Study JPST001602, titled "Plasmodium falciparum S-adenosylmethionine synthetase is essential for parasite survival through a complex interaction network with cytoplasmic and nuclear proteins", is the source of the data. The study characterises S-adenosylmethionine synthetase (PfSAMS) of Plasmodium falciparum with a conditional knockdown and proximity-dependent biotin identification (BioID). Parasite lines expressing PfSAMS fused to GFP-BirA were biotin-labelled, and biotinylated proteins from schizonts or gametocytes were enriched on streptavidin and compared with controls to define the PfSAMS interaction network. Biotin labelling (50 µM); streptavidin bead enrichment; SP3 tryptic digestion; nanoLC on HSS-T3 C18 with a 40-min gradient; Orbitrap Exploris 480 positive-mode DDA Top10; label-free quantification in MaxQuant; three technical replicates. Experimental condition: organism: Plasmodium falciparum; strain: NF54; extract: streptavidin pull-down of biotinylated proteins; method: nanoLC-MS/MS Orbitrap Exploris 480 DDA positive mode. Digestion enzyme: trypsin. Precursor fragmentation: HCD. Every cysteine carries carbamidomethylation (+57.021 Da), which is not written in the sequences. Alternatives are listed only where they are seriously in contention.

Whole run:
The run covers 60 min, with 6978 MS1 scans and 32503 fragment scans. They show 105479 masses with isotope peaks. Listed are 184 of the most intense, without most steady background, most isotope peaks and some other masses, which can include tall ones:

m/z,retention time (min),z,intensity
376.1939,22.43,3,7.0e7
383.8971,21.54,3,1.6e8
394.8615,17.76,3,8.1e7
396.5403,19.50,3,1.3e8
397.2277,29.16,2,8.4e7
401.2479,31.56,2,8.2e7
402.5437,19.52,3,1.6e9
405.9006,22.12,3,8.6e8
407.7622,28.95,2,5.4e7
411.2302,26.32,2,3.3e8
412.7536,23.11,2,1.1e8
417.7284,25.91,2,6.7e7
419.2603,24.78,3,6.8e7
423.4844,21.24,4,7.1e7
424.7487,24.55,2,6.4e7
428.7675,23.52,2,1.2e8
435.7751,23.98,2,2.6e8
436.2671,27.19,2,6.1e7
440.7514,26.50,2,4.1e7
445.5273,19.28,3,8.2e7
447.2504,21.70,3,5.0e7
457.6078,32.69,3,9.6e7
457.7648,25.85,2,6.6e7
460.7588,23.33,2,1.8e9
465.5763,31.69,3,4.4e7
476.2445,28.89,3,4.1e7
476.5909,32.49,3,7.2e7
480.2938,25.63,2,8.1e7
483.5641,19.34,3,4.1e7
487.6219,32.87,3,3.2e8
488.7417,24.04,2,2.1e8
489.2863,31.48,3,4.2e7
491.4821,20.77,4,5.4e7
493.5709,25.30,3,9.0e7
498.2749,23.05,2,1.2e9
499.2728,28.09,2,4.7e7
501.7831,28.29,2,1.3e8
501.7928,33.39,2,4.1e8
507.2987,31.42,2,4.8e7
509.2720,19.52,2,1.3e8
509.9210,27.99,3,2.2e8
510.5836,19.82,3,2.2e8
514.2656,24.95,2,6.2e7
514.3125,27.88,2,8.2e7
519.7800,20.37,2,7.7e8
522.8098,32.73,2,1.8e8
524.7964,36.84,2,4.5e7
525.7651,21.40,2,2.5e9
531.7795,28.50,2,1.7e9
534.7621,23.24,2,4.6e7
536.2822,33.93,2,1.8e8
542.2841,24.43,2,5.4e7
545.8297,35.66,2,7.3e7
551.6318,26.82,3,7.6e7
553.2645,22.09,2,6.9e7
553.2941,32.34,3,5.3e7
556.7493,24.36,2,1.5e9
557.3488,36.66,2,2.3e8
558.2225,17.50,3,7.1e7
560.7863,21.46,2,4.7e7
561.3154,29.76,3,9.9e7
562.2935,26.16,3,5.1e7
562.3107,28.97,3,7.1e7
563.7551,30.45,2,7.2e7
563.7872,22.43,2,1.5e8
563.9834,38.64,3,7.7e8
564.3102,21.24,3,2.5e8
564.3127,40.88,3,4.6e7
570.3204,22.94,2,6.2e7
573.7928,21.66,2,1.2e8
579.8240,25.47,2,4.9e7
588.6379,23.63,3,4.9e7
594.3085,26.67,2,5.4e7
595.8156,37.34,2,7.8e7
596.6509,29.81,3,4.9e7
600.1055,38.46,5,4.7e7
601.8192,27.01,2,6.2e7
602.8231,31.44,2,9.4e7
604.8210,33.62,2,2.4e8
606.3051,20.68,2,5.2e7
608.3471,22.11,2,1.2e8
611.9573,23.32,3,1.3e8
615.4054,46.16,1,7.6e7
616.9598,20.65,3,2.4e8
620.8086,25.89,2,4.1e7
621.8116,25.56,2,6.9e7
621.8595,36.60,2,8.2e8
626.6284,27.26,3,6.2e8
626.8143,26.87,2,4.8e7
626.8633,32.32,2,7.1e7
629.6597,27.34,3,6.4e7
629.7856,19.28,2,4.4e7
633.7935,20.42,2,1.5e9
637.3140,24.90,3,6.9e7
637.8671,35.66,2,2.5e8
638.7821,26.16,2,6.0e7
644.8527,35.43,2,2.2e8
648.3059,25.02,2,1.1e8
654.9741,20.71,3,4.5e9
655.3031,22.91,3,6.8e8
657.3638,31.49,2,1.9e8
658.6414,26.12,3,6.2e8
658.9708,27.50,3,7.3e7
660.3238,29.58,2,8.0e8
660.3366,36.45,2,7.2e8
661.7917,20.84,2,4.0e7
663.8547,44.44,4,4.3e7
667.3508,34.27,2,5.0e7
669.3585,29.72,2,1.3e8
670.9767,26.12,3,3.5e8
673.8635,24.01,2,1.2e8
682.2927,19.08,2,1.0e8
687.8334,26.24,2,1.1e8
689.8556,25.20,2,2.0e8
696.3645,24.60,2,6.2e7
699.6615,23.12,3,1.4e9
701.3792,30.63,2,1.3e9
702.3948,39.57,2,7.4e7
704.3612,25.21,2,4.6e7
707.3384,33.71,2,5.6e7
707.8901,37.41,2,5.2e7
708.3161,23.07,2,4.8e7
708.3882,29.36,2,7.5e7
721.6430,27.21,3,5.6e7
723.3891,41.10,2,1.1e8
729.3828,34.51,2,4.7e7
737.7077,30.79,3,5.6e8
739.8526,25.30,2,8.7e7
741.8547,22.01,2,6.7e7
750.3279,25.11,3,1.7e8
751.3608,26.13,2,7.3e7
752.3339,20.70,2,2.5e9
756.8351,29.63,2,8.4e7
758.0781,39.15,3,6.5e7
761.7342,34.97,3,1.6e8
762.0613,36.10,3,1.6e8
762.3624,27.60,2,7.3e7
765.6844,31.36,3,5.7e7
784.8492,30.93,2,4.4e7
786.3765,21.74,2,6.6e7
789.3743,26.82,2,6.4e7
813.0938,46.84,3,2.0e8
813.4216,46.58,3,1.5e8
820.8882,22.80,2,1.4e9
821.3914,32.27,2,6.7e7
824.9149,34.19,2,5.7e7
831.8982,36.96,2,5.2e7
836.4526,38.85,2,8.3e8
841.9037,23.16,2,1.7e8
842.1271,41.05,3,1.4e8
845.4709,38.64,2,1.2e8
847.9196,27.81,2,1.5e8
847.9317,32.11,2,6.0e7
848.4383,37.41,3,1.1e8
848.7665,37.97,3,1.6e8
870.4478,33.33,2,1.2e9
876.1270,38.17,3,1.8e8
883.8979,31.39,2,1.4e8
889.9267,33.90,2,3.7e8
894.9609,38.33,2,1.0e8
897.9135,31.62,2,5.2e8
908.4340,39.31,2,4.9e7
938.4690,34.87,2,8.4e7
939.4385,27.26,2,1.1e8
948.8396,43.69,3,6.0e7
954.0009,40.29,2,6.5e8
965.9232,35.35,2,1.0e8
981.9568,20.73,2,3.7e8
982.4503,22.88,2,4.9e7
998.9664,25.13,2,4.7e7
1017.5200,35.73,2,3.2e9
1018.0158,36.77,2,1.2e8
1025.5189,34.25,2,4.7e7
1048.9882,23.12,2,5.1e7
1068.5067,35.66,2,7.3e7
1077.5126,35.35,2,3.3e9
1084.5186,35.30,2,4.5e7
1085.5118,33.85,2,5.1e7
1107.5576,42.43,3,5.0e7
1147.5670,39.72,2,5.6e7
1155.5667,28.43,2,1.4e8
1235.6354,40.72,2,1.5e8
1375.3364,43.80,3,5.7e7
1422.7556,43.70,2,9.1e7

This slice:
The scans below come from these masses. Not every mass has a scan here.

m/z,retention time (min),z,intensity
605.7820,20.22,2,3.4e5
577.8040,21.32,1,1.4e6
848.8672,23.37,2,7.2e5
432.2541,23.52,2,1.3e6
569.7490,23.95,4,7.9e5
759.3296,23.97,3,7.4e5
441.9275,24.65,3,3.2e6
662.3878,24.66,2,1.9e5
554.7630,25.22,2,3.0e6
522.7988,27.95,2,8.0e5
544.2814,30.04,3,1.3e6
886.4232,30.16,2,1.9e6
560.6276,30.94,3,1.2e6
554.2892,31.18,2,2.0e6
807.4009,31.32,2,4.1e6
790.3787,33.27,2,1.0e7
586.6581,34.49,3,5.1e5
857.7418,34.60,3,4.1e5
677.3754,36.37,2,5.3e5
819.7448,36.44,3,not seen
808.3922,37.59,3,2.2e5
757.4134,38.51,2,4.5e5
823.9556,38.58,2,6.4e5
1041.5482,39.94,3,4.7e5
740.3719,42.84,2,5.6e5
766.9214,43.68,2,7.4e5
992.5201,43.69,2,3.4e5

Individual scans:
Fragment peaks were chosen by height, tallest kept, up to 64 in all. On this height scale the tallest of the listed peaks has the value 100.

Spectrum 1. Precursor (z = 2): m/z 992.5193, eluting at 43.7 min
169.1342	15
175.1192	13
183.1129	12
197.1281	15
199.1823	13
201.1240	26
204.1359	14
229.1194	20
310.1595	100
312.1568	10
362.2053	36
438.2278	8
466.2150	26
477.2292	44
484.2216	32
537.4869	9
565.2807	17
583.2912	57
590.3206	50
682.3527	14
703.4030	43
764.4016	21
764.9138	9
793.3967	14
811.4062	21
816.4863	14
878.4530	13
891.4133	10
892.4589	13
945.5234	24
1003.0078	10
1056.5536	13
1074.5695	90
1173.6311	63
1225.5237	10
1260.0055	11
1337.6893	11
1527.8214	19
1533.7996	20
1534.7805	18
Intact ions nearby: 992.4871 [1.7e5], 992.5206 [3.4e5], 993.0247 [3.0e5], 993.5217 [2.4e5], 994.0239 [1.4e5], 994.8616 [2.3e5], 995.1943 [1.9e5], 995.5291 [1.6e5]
Sequence: EVVEK(bio)VEEIIIDGTGK
Reliability: probable
Interpreted peaks:
204.14 y2
362.21 y4
477.23 y5
590.32 y6
703.40 y7
816.49 y8
945.52 y9
1074.57 y10
1173.63 y11
1527.82 y12
764.40 y12^2+
878.45 y14^2+
229.12 b2
811.41 b5
1056.55 y10-H2O
793.40 b5-H2O
892.46 b6-H2O
201.12 a2
466.22 int(EK(bio)-H2O)
484.22 int(EK(bio))
565.28 int(VEK(bio)-H2O)
583.29 int(VEK(bio))

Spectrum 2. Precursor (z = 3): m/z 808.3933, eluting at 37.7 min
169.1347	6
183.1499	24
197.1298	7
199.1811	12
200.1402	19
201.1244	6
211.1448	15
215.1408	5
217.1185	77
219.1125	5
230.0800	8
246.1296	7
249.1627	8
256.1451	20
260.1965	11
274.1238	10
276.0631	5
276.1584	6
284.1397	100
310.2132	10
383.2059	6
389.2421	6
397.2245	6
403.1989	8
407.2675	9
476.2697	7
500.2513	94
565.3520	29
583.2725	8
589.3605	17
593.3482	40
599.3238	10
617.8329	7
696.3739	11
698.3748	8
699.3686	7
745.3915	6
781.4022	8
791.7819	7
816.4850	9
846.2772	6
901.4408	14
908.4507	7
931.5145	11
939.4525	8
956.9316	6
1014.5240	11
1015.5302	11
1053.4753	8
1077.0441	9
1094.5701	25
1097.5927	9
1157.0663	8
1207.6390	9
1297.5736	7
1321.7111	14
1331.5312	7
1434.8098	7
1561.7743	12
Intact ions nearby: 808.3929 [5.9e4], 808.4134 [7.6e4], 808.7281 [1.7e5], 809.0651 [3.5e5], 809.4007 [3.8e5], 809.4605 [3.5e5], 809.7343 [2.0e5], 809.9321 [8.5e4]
Sequence: NIMHSIENNENLLDSFYLEK
Reliability: probable
Interpreted peaks:
276.16 y2
389.24 y3
699.37 y5
901.44 y7
1014.52 y8
583.27 b5
939.45 b8
1053.48 b9
200.14 a2
1015.53 y8 13C

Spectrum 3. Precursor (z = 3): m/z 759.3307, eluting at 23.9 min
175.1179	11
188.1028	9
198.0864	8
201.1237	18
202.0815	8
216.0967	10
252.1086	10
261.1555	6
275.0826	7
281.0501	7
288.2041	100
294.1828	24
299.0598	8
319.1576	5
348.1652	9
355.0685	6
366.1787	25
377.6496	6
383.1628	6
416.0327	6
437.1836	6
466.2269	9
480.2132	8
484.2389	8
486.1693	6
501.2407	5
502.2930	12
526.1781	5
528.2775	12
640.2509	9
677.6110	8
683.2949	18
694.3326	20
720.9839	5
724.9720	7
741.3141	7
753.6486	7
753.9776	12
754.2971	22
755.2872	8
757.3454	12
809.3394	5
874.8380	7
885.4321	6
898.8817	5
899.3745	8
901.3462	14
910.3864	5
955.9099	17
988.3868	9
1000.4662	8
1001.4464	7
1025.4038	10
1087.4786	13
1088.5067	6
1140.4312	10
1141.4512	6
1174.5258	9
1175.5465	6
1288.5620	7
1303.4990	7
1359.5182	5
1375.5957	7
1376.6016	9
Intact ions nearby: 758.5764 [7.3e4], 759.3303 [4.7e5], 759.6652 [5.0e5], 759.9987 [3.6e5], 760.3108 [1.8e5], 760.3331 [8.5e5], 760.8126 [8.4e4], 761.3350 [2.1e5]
Sequence: DLHNCNFSNSSDKNDSFFK
Reliability: confident
Interpreted peaks:
294.18 y2
528.28 y4
757.35 y6
885.43 y7
1000.47 y8
1087.48 y9
1174.53 y10
1288.56 y11
1375.60 y12
898.88 y15^2+
955.91 y16^2+
720.98 y18^3+
366.18 b3
480.21 b4
640.25 b5
754.30 b6
377.65 b6^2+
901.35 b7
988.39 b8
874.84 b15^2+
348.17 b3-H2O
201.12 a2
753.65 precursor-NH3^3+
526.18 int(HNCN)
753.98 precursor-NH3^3+ 13C
1376.60 y12 13C
Likely also present: NTYDDTDPMFDGK, charge 2, m/z 759.81; its peaks: b2 216.10, y3 319.16, y4 466.23, y7 809.34, y8 910.39, y11 1303.50

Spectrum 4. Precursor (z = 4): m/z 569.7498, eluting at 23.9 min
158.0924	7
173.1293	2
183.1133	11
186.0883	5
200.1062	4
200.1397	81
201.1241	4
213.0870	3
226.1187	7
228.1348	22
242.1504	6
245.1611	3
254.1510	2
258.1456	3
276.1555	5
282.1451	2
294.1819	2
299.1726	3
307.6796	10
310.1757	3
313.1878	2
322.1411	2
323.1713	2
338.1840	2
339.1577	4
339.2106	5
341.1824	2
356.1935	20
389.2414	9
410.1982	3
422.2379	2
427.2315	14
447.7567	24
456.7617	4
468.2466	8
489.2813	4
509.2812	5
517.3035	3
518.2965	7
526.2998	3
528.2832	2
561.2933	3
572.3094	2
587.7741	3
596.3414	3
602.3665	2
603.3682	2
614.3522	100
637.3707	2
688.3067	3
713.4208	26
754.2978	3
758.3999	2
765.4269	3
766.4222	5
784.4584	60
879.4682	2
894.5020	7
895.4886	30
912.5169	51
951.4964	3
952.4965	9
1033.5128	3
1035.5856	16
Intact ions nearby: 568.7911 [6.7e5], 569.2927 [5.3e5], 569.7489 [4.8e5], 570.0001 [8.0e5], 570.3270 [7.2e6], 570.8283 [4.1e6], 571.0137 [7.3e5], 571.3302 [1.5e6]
The same neutral mass as scan 3, at another charge and at about the same time. Recurring here: that scan's b6, y2 and y4.
Sequence: DLHNCNFSNSSDKNDSFFK
Reliability: probable
Interpreted peaks:
294.18 y2
528.28 y4
587.77 y10^2+
688.31 y12^2+
754.30 b6
201.12 a2
338.18 a3
Likely also present: NLQAVPQIEK, charge 2, m/z 570.33; its peaks: b2 228.13, y2 276.16, b3 356.19, y3 389.24, b4 427.23, y4 517.30, b5 526.30, y5 614.35, y6 713.42, y7 784.46, y8 912.52

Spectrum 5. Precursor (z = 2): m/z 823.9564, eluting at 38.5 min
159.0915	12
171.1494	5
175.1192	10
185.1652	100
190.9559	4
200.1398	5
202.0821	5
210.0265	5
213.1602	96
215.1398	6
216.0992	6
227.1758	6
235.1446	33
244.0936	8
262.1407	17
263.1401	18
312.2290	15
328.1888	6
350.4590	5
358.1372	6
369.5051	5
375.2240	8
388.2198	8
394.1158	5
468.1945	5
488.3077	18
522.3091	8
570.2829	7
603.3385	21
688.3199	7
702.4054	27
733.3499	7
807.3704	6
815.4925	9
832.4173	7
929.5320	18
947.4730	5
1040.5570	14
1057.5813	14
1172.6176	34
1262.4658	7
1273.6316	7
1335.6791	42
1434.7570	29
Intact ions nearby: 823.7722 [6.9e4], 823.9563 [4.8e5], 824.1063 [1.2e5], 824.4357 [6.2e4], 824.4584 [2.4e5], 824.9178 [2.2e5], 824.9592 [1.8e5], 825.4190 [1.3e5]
Sequence: IVVYDQNIVDLIDK
Reliability: confident
Interpreted peaks:
262.14 y2
375.22 y3
488.31 y4
603.34 y5
702.41 y6
815.49 y7
929.53 y8
1057.58 y9
1172.62 y10
1335.68 y11
1434.76 y12
213.16 b2
312.23 b3
832.42 b7
1040.56 y9-NH3
185.17 a2
216.10 int(DQ-CO)
227.18 int(LI)
235.14 int(VY-CO)
244.09 int(DQ)
263.14 int(VY)
328.19 int(IVD)
358.14 int(DQN)

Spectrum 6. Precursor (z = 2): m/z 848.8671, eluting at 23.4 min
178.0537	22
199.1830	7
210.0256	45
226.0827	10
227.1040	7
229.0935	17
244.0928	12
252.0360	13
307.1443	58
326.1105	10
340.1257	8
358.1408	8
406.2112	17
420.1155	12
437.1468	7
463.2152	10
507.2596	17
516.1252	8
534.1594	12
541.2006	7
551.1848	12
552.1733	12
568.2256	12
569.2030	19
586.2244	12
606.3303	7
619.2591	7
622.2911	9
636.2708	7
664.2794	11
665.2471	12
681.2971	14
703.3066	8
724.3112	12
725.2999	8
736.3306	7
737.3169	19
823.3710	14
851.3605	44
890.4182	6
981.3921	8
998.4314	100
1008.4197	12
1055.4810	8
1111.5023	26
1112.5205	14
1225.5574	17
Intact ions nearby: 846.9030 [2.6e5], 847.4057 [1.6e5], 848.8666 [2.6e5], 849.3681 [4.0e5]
Sequence: ENNNNIFNDDTVCK
Reliability: confident
Interpreted peaks:
307.14 y2
406.21 y3
507.26 y4
622.29 y5
737.32 y6
851.36 y7
998.43 y8
1111.50 y9
1225.56 y10
244.09 b2
358.14 b3
586.22 b5
981.39 y8-NH3
226.08 b2-H2O
340.13 b3-H2O
569.20 b5-NH3
681.30 b6-H2O
229.09 int(NN)

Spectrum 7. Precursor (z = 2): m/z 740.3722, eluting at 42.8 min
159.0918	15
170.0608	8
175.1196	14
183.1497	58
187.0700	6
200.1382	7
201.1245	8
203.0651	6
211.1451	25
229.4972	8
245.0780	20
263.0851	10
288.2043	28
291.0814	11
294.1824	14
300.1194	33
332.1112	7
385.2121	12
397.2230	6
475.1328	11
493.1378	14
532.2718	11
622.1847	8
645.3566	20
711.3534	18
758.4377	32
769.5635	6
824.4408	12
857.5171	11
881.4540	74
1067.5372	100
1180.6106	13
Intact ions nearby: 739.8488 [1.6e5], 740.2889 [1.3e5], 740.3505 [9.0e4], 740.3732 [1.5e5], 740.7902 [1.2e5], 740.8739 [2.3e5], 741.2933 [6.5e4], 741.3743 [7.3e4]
Sequence: SDPIWGLYEIMR
Reliability: confident
Interpreted peaks:
175.12 y1
711.35 y5
824.44 y6
881.45 y7
1067.54 y8
1180.61 y9
203.07 b2
300.12 b3
183.15 int(PI-CO)
211.15 int(PI)
397.22 int(PIW)
159.09 imm. W

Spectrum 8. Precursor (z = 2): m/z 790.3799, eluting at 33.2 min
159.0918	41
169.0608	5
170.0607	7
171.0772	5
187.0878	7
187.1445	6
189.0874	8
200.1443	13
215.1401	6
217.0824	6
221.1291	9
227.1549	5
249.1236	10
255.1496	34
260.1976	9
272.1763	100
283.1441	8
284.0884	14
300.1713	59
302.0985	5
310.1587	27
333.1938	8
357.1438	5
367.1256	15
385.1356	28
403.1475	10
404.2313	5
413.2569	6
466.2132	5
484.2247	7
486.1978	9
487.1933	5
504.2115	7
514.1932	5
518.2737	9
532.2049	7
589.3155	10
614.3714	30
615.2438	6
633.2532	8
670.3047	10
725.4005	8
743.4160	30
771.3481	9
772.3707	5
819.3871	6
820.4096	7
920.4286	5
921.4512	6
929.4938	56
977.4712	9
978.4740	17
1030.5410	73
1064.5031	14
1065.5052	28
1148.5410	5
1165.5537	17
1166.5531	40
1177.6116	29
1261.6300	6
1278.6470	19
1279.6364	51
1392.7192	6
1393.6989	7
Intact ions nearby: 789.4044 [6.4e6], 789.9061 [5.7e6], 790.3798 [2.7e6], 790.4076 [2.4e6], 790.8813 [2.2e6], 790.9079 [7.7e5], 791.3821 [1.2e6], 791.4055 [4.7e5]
Sequence: EGDTFTWEK(bio)IK
Reliability: probable
Interpreted peaks:
260.20 y2
614.37 y3
743.42 y4
929.49 y5
1030.54 y6
1177.61 y7
1393.70 y9
302.10 b3
403.15 b4
725.40 y4-H2O
1261.63 y8-NH3
169.06 b2-H2O
284.09 b3-H2O
385.14 b4-H2O
532.20 b5-H2O
633.25 b6-H2O
670.30 int(WEK(bio))
771.35 int(TWEK(bio))
159.09 imm. W

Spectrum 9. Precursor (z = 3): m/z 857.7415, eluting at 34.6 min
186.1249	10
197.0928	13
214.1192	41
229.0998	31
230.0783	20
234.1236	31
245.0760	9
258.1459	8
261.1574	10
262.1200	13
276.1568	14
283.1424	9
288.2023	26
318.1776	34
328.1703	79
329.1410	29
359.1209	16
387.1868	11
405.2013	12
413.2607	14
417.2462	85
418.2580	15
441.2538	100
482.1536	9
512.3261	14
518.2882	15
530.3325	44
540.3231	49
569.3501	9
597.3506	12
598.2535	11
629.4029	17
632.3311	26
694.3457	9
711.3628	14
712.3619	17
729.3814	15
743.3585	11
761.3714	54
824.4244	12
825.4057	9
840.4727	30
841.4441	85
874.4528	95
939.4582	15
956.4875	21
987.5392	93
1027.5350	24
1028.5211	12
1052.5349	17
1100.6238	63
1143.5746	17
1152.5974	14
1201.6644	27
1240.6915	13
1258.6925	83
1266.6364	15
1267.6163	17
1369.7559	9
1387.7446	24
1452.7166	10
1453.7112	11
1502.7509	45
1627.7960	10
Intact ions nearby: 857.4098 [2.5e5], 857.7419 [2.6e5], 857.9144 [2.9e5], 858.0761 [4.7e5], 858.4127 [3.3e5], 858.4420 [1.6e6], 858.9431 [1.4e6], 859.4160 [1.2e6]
Sequence: LKNEDFLEYDNYANNFYGTLK
Reliability: possible
Interpreted peaks:
418.26 y4
956.49 y8
1027.54 y9
711.36 y6-NH3
824.42 y7-H2O
825.41 y7-NH3
939.46 y8-NH3
Likely also present: VNDEGTLLLENLEEK, charge 2, m/z 858.44; its peaks: b2 214.12, y2 276.16, y3 405.20, y6 761.37, y7 874.45, y8 987.54, y9 1100.62, y10 1201.66, y11 1258.69, y13 1502.75

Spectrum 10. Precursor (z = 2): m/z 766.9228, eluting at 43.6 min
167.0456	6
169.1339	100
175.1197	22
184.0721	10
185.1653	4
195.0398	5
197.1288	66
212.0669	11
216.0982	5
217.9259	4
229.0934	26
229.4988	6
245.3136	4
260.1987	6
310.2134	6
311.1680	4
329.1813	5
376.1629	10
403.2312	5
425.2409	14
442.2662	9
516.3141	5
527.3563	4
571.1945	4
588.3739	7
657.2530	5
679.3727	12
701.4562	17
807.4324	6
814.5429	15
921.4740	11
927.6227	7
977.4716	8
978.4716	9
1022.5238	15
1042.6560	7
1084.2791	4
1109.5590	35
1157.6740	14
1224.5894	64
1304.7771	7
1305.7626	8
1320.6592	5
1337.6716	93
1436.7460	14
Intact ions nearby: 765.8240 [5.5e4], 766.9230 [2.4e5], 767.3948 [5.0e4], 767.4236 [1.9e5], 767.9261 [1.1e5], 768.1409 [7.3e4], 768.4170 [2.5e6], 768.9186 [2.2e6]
Sequence: NNFDDLIINTLIK
Reliability: confident
Interpreted peaks:
260.20 y2
588.37 y5
701.46 y6
814.54 y7
927.62 y8
1042.66 y9
1157.67 y10
229.09 b2
376.16 b3
212.07 b2-NH3

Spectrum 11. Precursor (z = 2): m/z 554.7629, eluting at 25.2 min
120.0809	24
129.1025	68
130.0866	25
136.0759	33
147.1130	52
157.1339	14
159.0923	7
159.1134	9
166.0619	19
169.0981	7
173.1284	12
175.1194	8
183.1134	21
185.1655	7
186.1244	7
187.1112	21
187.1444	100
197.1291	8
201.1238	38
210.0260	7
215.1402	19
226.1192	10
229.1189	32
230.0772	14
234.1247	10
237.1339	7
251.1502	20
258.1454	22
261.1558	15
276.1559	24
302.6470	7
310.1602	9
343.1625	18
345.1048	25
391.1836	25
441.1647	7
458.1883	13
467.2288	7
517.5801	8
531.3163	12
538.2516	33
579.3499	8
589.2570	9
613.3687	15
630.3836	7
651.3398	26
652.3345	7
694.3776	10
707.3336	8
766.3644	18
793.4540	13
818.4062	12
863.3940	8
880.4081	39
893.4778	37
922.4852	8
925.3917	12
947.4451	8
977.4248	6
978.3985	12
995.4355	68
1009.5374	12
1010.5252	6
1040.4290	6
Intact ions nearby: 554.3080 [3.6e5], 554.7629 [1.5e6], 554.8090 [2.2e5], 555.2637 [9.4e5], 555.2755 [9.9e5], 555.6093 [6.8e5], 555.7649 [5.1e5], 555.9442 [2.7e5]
Sequence: IDNDLFDEK
Reliability: confident
Interpreted peaks:
147.11 y1
276.16 y2
391.18 y3
538.25 y4
651.34 y5
766.36 y6
880.41 y7
995.44 y8
229.12 b2
343.16 b3
458.19 b4
129.10 y1-H2O
130.09 y1-NH3
258.15 y2-H2O
977.42 y8-H2O
441.16 b4-NH3
201.12 a2
230.08 int(DN)
345.10 int(DND)
120.08 imm. F

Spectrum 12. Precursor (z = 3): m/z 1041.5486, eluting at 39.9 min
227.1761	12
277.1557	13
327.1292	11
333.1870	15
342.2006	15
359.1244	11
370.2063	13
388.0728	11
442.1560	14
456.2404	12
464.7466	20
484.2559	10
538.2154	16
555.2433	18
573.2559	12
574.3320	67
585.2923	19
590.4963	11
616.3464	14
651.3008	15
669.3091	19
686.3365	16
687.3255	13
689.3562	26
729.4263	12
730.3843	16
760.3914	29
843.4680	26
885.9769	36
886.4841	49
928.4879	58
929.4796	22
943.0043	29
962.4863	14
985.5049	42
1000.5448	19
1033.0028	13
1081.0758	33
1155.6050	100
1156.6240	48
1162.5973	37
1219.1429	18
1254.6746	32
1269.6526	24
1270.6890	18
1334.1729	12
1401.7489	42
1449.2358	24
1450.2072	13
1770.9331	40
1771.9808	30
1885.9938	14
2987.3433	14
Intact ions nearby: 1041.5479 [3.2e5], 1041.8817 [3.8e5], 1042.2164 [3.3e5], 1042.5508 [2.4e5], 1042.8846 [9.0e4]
Sequence: LLDNETLYYLNPSGKFVLGGPAADAGLTGR
Reliability: confident
Interpreted peaks:
333.19 y3
574.33 y6
689.36 y7
760.39 y8
928.49 y10
464.75 y10^2+
985.50 y11
1155.61 y13
1254.67 y14
1401.75 y15
1770.93 y19
885.98 y19^2+
943.00 y20^2+
1081.08 y22^2+
1162.60 y23^2+
1219.14 y24^2+
1269.65 y25^2+
1334.17 y26^2+
227.18 b2
342.20 b3
456.24 b4
585.29 b5
686.34 b6
962.49 b8
484.26 y11-H2O^2+
669.31 b6-NH3
277.16 int(LY)
370.21 int(PSGK)
616.35 int(PSGKFV)
886.48 y19^2+ 13C

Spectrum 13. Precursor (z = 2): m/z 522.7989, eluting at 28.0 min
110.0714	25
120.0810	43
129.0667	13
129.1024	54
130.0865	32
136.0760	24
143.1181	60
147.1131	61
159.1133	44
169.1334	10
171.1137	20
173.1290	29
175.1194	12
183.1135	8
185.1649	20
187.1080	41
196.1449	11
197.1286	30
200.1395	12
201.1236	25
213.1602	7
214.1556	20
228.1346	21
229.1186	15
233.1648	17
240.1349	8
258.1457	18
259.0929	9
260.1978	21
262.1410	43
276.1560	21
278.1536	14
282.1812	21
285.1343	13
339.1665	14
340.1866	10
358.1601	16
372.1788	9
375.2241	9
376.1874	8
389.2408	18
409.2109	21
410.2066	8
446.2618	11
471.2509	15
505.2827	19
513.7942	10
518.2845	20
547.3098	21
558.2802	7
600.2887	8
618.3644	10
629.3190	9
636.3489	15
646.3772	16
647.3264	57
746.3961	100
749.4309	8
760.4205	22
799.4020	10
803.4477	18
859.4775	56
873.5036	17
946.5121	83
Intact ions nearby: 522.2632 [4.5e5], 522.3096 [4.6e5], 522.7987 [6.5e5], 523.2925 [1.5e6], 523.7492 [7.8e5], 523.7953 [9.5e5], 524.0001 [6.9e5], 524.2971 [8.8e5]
Sequence: QINAINIMK
Reliability: confident
Interpreted peaks:
147.11 y1
278.15 y2
505.28 y4
618.36 y5
803.45 y7
129.10 y1-H2O
130.09 y1-NH3
339.17 b3-NH3
410.21 b4-NH3
636.35 b6-H2O
749.43 b7-H2O
214.16 a2
513.79 precursor-H2O^2+

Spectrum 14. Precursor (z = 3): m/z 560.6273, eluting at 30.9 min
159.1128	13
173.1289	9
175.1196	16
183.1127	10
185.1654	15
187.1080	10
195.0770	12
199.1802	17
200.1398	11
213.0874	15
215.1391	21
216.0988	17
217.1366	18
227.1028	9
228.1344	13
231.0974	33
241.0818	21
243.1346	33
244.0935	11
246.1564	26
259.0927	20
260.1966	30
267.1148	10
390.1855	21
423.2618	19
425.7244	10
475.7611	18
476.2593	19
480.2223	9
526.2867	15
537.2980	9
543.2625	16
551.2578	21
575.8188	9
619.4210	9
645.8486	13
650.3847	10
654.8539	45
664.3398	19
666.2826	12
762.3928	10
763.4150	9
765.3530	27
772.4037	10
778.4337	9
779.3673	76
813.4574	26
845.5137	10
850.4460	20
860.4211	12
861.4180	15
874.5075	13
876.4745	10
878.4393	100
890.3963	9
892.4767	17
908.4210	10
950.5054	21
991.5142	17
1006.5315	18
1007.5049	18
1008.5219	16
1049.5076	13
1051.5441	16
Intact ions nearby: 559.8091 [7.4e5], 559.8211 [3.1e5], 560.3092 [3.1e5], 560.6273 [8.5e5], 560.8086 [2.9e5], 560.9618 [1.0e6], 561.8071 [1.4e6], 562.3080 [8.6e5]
Sequence: EEIGTVTHYLYNIK
Reliability: confident
Interpreted peaks:
260.20 y2
537.30 y4
650.38 y5
813.46 y6
950.51 y7
475.76 y7^2+
1051.54 y8
526.29 y8^2+
575.82 y9^2+
654.85 y11^2+
259.09 b2
645.85 y11-H2O^2+
241.08 b2-H2O
231.10 a2
476.26 y7^2+ 13C

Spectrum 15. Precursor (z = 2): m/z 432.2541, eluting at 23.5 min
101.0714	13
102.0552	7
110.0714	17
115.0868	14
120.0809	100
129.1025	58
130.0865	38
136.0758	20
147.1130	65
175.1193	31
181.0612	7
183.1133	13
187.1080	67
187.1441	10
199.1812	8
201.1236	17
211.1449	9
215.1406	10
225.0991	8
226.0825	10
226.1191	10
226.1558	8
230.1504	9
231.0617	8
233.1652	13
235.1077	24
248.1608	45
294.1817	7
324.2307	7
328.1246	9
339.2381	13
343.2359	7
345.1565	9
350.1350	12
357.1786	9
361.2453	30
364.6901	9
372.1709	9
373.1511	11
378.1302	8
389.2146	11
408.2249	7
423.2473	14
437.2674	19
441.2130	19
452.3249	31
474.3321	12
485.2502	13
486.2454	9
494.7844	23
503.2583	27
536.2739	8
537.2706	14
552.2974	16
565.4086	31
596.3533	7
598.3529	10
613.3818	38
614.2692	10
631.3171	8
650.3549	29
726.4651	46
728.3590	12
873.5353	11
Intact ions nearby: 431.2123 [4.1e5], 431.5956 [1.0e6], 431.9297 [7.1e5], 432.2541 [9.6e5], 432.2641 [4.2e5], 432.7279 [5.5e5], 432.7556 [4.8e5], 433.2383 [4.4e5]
Sequence: QNFIITK
Reliability: probable
Interpreted peaks:
147.11 y1
248.16 y2
361.25 y3
474.33 y4
503.26 b4
129.10 y1-H2O
130.09 y1-NH3
230.15 y2-H2O
343.24 y3-H2O
225.10 b2-H2O
226.08 b2-NH3
372.17 b3-H2O
373.15 b3-NH3
485.25 b4-H2O
101.07 a1
423.25 precursor-H2O^2+
120.08 imm. F
Likely also present: KPILIPQNVDR, charge 3, m/z 431.60; its peaks: y1 175.12, b2 226.16, b3 339.24, y3 389.21, b4 452.32, b5 565.41, y5 631.32

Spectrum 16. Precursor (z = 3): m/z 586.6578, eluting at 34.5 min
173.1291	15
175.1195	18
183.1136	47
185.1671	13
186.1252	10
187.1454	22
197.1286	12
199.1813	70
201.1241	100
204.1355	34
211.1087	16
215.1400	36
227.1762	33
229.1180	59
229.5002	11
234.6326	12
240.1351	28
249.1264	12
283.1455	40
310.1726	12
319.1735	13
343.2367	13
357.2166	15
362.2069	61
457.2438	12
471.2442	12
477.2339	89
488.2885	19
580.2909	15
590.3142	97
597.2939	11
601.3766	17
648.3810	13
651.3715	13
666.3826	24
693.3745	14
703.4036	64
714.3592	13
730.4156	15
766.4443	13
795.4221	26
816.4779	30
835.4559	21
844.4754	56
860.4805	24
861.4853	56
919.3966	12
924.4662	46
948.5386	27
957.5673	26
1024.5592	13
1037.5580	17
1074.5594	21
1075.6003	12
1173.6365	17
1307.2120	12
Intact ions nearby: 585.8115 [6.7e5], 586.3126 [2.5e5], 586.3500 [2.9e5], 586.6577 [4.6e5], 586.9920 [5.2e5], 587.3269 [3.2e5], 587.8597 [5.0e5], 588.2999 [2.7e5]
Compared with scan 1, this peptide measures about 226.07 Da lighter. The peaks in common include scan 1's y2, y4, y5, y6, y7, y8, y10 and y11. Shifted by that mass, divided by the ion's charge: that scan's y12^2+ to 651.37.
Sequence: EVVEKVEEIIIDGTGK
Reliability: confident
Interpreted peaks:
204.14 y2
362.21 y4
477.23 y5
590.31 y6
703.40 y7
816.48 y8
1074.56 y10
1173.64 y11
651.37 y12^2+
229.12 b2
186.13 y2-H2O
211.11 b2-H2O
310.17 b3-H2O
666.38 b6-H2O
795.42 b7-H2O
924.47 b8-H2O
1037.56 b9-H2O
201.12 a2
199.18 int(II-CO)
227.18 int(II)
357.22 int(VEK)
471.24 int(VEEI)

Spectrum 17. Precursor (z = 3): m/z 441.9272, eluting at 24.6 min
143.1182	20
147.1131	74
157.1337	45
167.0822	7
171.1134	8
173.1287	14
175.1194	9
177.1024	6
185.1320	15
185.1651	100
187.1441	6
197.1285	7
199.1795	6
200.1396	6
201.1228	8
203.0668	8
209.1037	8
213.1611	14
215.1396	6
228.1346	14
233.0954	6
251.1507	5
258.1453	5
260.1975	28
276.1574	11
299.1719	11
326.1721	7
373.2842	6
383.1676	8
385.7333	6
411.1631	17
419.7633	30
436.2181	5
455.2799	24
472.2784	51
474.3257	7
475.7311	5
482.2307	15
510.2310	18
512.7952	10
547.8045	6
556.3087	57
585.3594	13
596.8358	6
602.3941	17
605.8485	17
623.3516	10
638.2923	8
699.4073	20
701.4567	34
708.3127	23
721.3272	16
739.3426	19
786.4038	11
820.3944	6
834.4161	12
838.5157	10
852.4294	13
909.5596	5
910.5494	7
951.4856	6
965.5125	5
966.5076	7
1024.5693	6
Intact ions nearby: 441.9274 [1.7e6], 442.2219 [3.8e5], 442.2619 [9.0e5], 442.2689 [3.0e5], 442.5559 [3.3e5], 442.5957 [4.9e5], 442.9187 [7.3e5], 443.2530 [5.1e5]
Sequence: IVSDAHVQTLLK
Reliability: confident
Interpreted peaks:
147.11 y1
260.20 y2
373.28 y3
187.14 y3^2+
474.33 y4
602.39 y5
701.46 y6
838.52 y7
419.76 y7^2+
909.56 y8
455.28 y8^2+
1024.57 y9
512.80 y9^2+
556.31 y10^2+
605.85 y11^2+
213.16 b2
951.49 b9
585.36 y5-NH3
547.80 y10-NH3^2+
596.84 y11-H2O^2+
185.17 a2
197.13 int(TL-H2O)
200.14 int(VQ-CO)
203.07 int(SD)
209.10 int(AH)
215.14 int(TL)
228.13 int(VQ)
411.16 int(SDAH)

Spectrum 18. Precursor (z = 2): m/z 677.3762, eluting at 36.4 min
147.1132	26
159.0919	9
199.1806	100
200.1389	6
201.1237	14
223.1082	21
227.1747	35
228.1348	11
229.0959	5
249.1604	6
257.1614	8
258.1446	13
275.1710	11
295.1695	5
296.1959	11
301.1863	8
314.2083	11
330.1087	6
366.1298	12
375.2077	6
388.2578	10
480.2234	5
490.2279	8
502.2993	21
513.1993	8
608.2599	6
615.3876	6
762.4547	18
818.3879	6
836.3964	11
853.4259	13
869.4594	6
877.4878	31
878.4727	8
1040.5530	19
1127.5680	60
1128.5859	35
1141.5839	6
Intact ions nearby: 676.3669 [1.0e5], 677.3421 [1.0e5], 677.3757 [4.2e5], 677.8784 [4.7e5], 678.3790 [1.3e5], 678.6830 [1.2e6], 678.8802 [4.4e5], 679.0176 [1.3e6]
Sequence: LLSYDFLNIQK
Reliability: confident
Interpreted peaks:
147.11 y1
275.17 y2
388.26 y3
502.30 y4
615.39 y5
762.45 y6
877.49 y7
1040.55 y8
1127.57 y9
227.17 b2
314.21 b3
257.16 y2-H2O
258.14 y2-NH3
296.20 b3-H2O
199.18 a2
200.14 int(LN-CO)
201.12 int(LS)
228.13 int(LN)
366.13 int(SYD)
490.23 int(DFLN)
513.20 int(SYDF)

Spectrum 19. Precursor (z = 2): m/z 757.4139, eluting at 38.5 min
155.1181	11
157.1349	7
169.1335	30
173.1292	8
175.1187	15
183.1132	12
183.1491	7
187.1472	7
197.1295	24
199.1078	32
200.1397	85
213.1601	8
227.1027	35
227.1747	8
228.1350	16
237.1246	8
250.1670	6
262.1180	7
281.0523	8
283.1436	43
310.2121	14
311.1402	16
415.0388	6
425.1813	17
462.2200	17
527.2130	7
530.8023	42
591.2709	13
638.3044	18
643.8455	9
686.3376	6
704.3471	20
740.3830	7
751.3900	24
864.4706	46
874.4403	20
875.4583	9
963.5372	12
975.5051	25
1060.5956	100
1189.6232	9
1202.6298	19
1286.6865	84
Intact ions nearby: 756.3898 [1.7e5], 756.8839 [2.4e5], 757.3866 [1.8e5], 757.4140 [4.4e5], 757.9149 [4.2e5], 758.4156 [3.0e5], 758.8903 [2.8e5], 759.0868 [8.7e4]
Sequence: NIPEPVLINYWR
Reliability: confident
Interpreted peaks:
175.12 y1
638.30 y4
751.39 y5
864.47 y6
963.54 y7
1060.60 y8
530.80 y8^2+
1189.62 y9
1286.69 y10
643.85 y10^2+
228.14 b2
200.14 a2
169.13 int(PV-CO)
197.13 int(PV)
199.11 int(PE-CO)
213.16 int(VL)
227.10 int(PE)
227.17 int(LI)
310.21 int(PVL)

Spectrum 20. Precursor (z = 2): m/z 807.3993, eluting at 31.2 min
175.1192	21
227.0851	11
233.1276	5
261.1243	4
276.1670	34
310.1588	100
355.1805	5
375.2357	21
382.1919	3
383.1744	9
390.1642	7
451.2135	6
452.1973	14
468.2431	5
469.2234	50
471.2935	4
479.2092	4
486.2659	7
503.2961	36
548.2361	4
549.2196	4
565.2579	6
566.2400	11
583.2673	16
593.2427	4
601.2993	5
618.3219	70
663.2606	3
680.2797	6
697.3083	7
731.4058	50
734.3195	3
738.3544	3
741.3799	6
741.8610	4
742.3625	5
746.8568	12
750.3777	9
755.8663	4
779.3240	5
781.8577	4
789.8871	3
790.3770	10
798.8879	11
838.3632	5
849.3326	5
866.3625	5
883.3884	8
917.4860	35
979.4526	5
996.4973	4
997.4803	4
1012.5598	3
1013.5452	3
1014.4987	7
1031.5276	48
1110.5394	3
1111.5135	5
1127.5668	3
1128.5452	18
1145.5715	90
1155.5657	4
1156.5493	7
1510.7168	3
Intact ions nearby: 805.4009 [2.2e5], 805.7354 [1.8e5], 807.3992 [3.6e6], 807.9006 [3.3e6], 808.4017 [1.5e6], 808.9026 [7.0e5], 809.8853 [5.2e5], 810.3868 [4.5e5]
Sequence: unknown

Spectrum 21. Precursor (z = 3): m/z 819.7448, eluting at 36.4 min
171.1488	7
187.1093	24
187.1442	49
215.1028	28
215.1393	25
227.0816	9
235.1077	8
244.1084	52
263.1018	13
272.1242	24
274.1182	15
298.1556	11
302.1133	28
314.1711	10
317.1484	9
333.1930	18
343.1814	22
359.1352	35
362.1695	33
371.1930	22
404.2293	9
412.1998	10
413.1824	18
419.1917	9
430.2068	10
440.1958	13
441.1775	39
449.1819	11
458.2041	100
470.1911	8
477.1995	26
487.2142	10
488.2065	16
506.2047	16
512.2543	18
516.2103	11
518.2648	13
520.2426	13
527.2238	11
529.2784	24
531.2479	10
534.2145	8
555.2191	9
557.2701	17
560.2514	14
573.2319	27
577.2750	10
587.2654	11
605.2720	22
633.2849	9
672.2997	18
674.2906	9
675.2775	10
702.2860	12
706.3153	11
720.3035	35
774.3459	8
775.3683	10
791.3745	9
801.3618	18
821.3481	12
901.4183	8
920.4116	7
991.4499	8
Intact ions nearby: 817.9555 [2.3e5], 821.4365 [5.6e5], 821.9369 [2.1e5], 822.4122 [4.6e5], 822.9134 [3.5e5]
Sequence: TLLVDLPGHADAVYAVDWSNDGK at M+1
Reliability: likely
Interpreted peaks:
520.24 y5
706.32 y6
821.35 y7
920.41 y8
991.45 y9
901.42 y17^2+
215.14 b2
187.11 y2-NH3
187.14 a2

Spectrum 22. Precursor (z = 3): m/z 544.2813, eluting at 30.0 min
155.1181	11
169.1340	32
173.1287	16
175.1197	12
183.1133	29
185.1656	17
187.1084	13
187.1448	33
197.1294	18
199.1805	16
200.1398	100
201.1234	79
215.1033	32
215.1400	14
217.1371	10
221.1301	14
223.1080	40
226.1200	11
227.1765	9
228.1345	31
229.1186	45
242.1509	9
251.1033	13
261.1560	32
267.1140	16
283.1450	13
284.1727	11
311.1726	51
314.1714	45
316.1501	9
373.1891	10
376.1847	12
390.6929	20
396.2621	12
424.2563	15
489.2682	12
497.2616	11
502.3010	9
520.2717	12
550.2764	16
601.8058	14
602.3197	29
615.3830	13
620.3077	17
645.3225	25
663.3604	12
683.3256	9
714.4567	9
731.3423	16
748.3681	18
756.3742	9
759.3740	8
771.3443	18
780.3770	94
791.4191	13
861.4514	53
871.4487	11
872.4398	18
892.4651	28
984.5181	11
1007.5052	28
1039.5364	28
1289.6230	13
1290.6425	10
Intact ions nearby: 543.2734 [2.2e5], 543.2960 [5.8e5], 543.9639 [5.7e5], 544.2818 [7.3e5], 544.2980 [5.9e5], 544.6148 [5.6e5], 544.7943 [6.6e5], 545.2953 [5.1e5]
Sequence: IDISYFTQLHEHK
Reliability: confident
Interpreted peaks:
284.17 y2
550.28 y4
663.36 y5
791.42 y6
892.47 y7
1039.54 y8
520.27 y8^2+
601.81 y9^2+
1289.62 y10
645.32 y10^2+
759.37 y12^2+
229.12 b2
201.12 a2
316.15 int(DIS)

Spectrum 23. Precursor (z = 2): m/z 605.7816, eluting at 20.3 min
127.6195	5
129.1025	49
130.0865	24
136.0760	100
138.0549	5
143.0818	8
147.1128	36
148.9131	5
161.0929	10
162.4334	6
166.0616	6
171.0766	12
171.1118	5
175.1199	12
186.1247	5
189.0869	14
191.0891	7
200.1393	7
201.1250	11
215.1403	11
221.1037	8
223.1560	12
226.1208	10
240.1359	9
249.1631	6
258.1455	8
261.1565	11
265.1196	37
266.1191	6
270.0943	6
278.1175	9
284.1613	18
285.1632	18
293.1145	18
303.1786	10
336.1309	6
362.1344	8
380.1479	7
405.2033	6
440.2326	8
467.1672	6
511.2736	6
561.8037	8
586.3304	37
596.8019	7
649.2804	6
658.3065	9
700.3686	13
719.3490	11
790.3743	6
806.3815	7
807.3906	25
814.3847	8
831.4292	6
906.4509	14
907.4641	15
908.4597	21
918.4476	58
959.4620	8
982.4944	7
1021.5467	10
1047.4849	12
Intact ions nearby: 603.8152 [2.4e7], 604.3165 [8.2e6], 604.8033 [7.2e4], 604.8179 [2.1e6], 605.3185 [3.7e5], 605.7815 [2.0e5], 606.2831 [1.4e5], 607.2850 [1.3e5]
Sequence: YESMNPNSIR
Reliability: confident
Interpreted peaks:
175.12 y1
586.33 y5
700.37 y6
831.43 y7
918.45 y8
1047.48 y9
293.11 b2
380.15 b3
814.38 y7-NH3
362.13 b3-H2O
265.12 a2
136.08 imm. Y

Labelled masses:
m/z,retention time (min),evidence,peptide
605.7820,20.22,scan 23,YESMNPNSIR
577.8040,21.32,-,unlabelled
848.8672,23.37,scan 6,ENNNNIFNDDTVCK
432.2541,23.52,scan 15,QNFIITK
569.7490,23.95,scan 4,DLHNCNFSNSSDKNDSFFK
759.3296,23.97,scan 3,DLHNCNFSNSSDKNDSFFK
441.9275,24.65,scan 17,IVSDAHVQTLLK
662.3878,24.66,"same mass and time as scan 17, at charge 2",IVSDAHVQTLLK
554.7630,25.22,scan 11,IDNDLFDEK
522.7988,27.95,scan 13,QINAINIMK
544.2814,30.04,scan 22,IDISYFTQLHEHK
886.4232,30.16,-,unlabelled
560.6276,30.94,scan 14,EEIGTVTHYLYNIK
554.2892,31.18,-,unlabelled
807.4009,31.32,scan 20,unlabelled
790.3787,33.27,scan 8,EGDTFTWEK(bio)IK
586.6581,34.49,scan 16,EVVEKVEEIIIDGTGK
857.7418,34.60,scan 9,LKNEDFLEYDNYANNFYGTLK (uncertain)
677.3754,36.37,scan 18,LLSYDFLNIQK
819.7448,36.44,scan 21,TLLVDLPGHADAVYAVDWSNDGK at M+1 (uncertain)
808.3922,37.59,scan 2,NIMHSIENNENLLDSFYLEK
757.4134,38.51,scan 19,NIPEPVLINYWR
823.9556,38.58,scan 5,IVVYDQNIVDLIDK
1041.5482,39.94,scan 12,LLDNETLYYLNPSGKFVLGGPAADAGLTGR
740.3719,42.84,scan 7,SDPIWGLYEIMR
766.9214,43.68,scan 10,NNFDDLIINTLIK
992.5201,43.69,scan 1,EVVEK(bio)VEEIIIDGTGK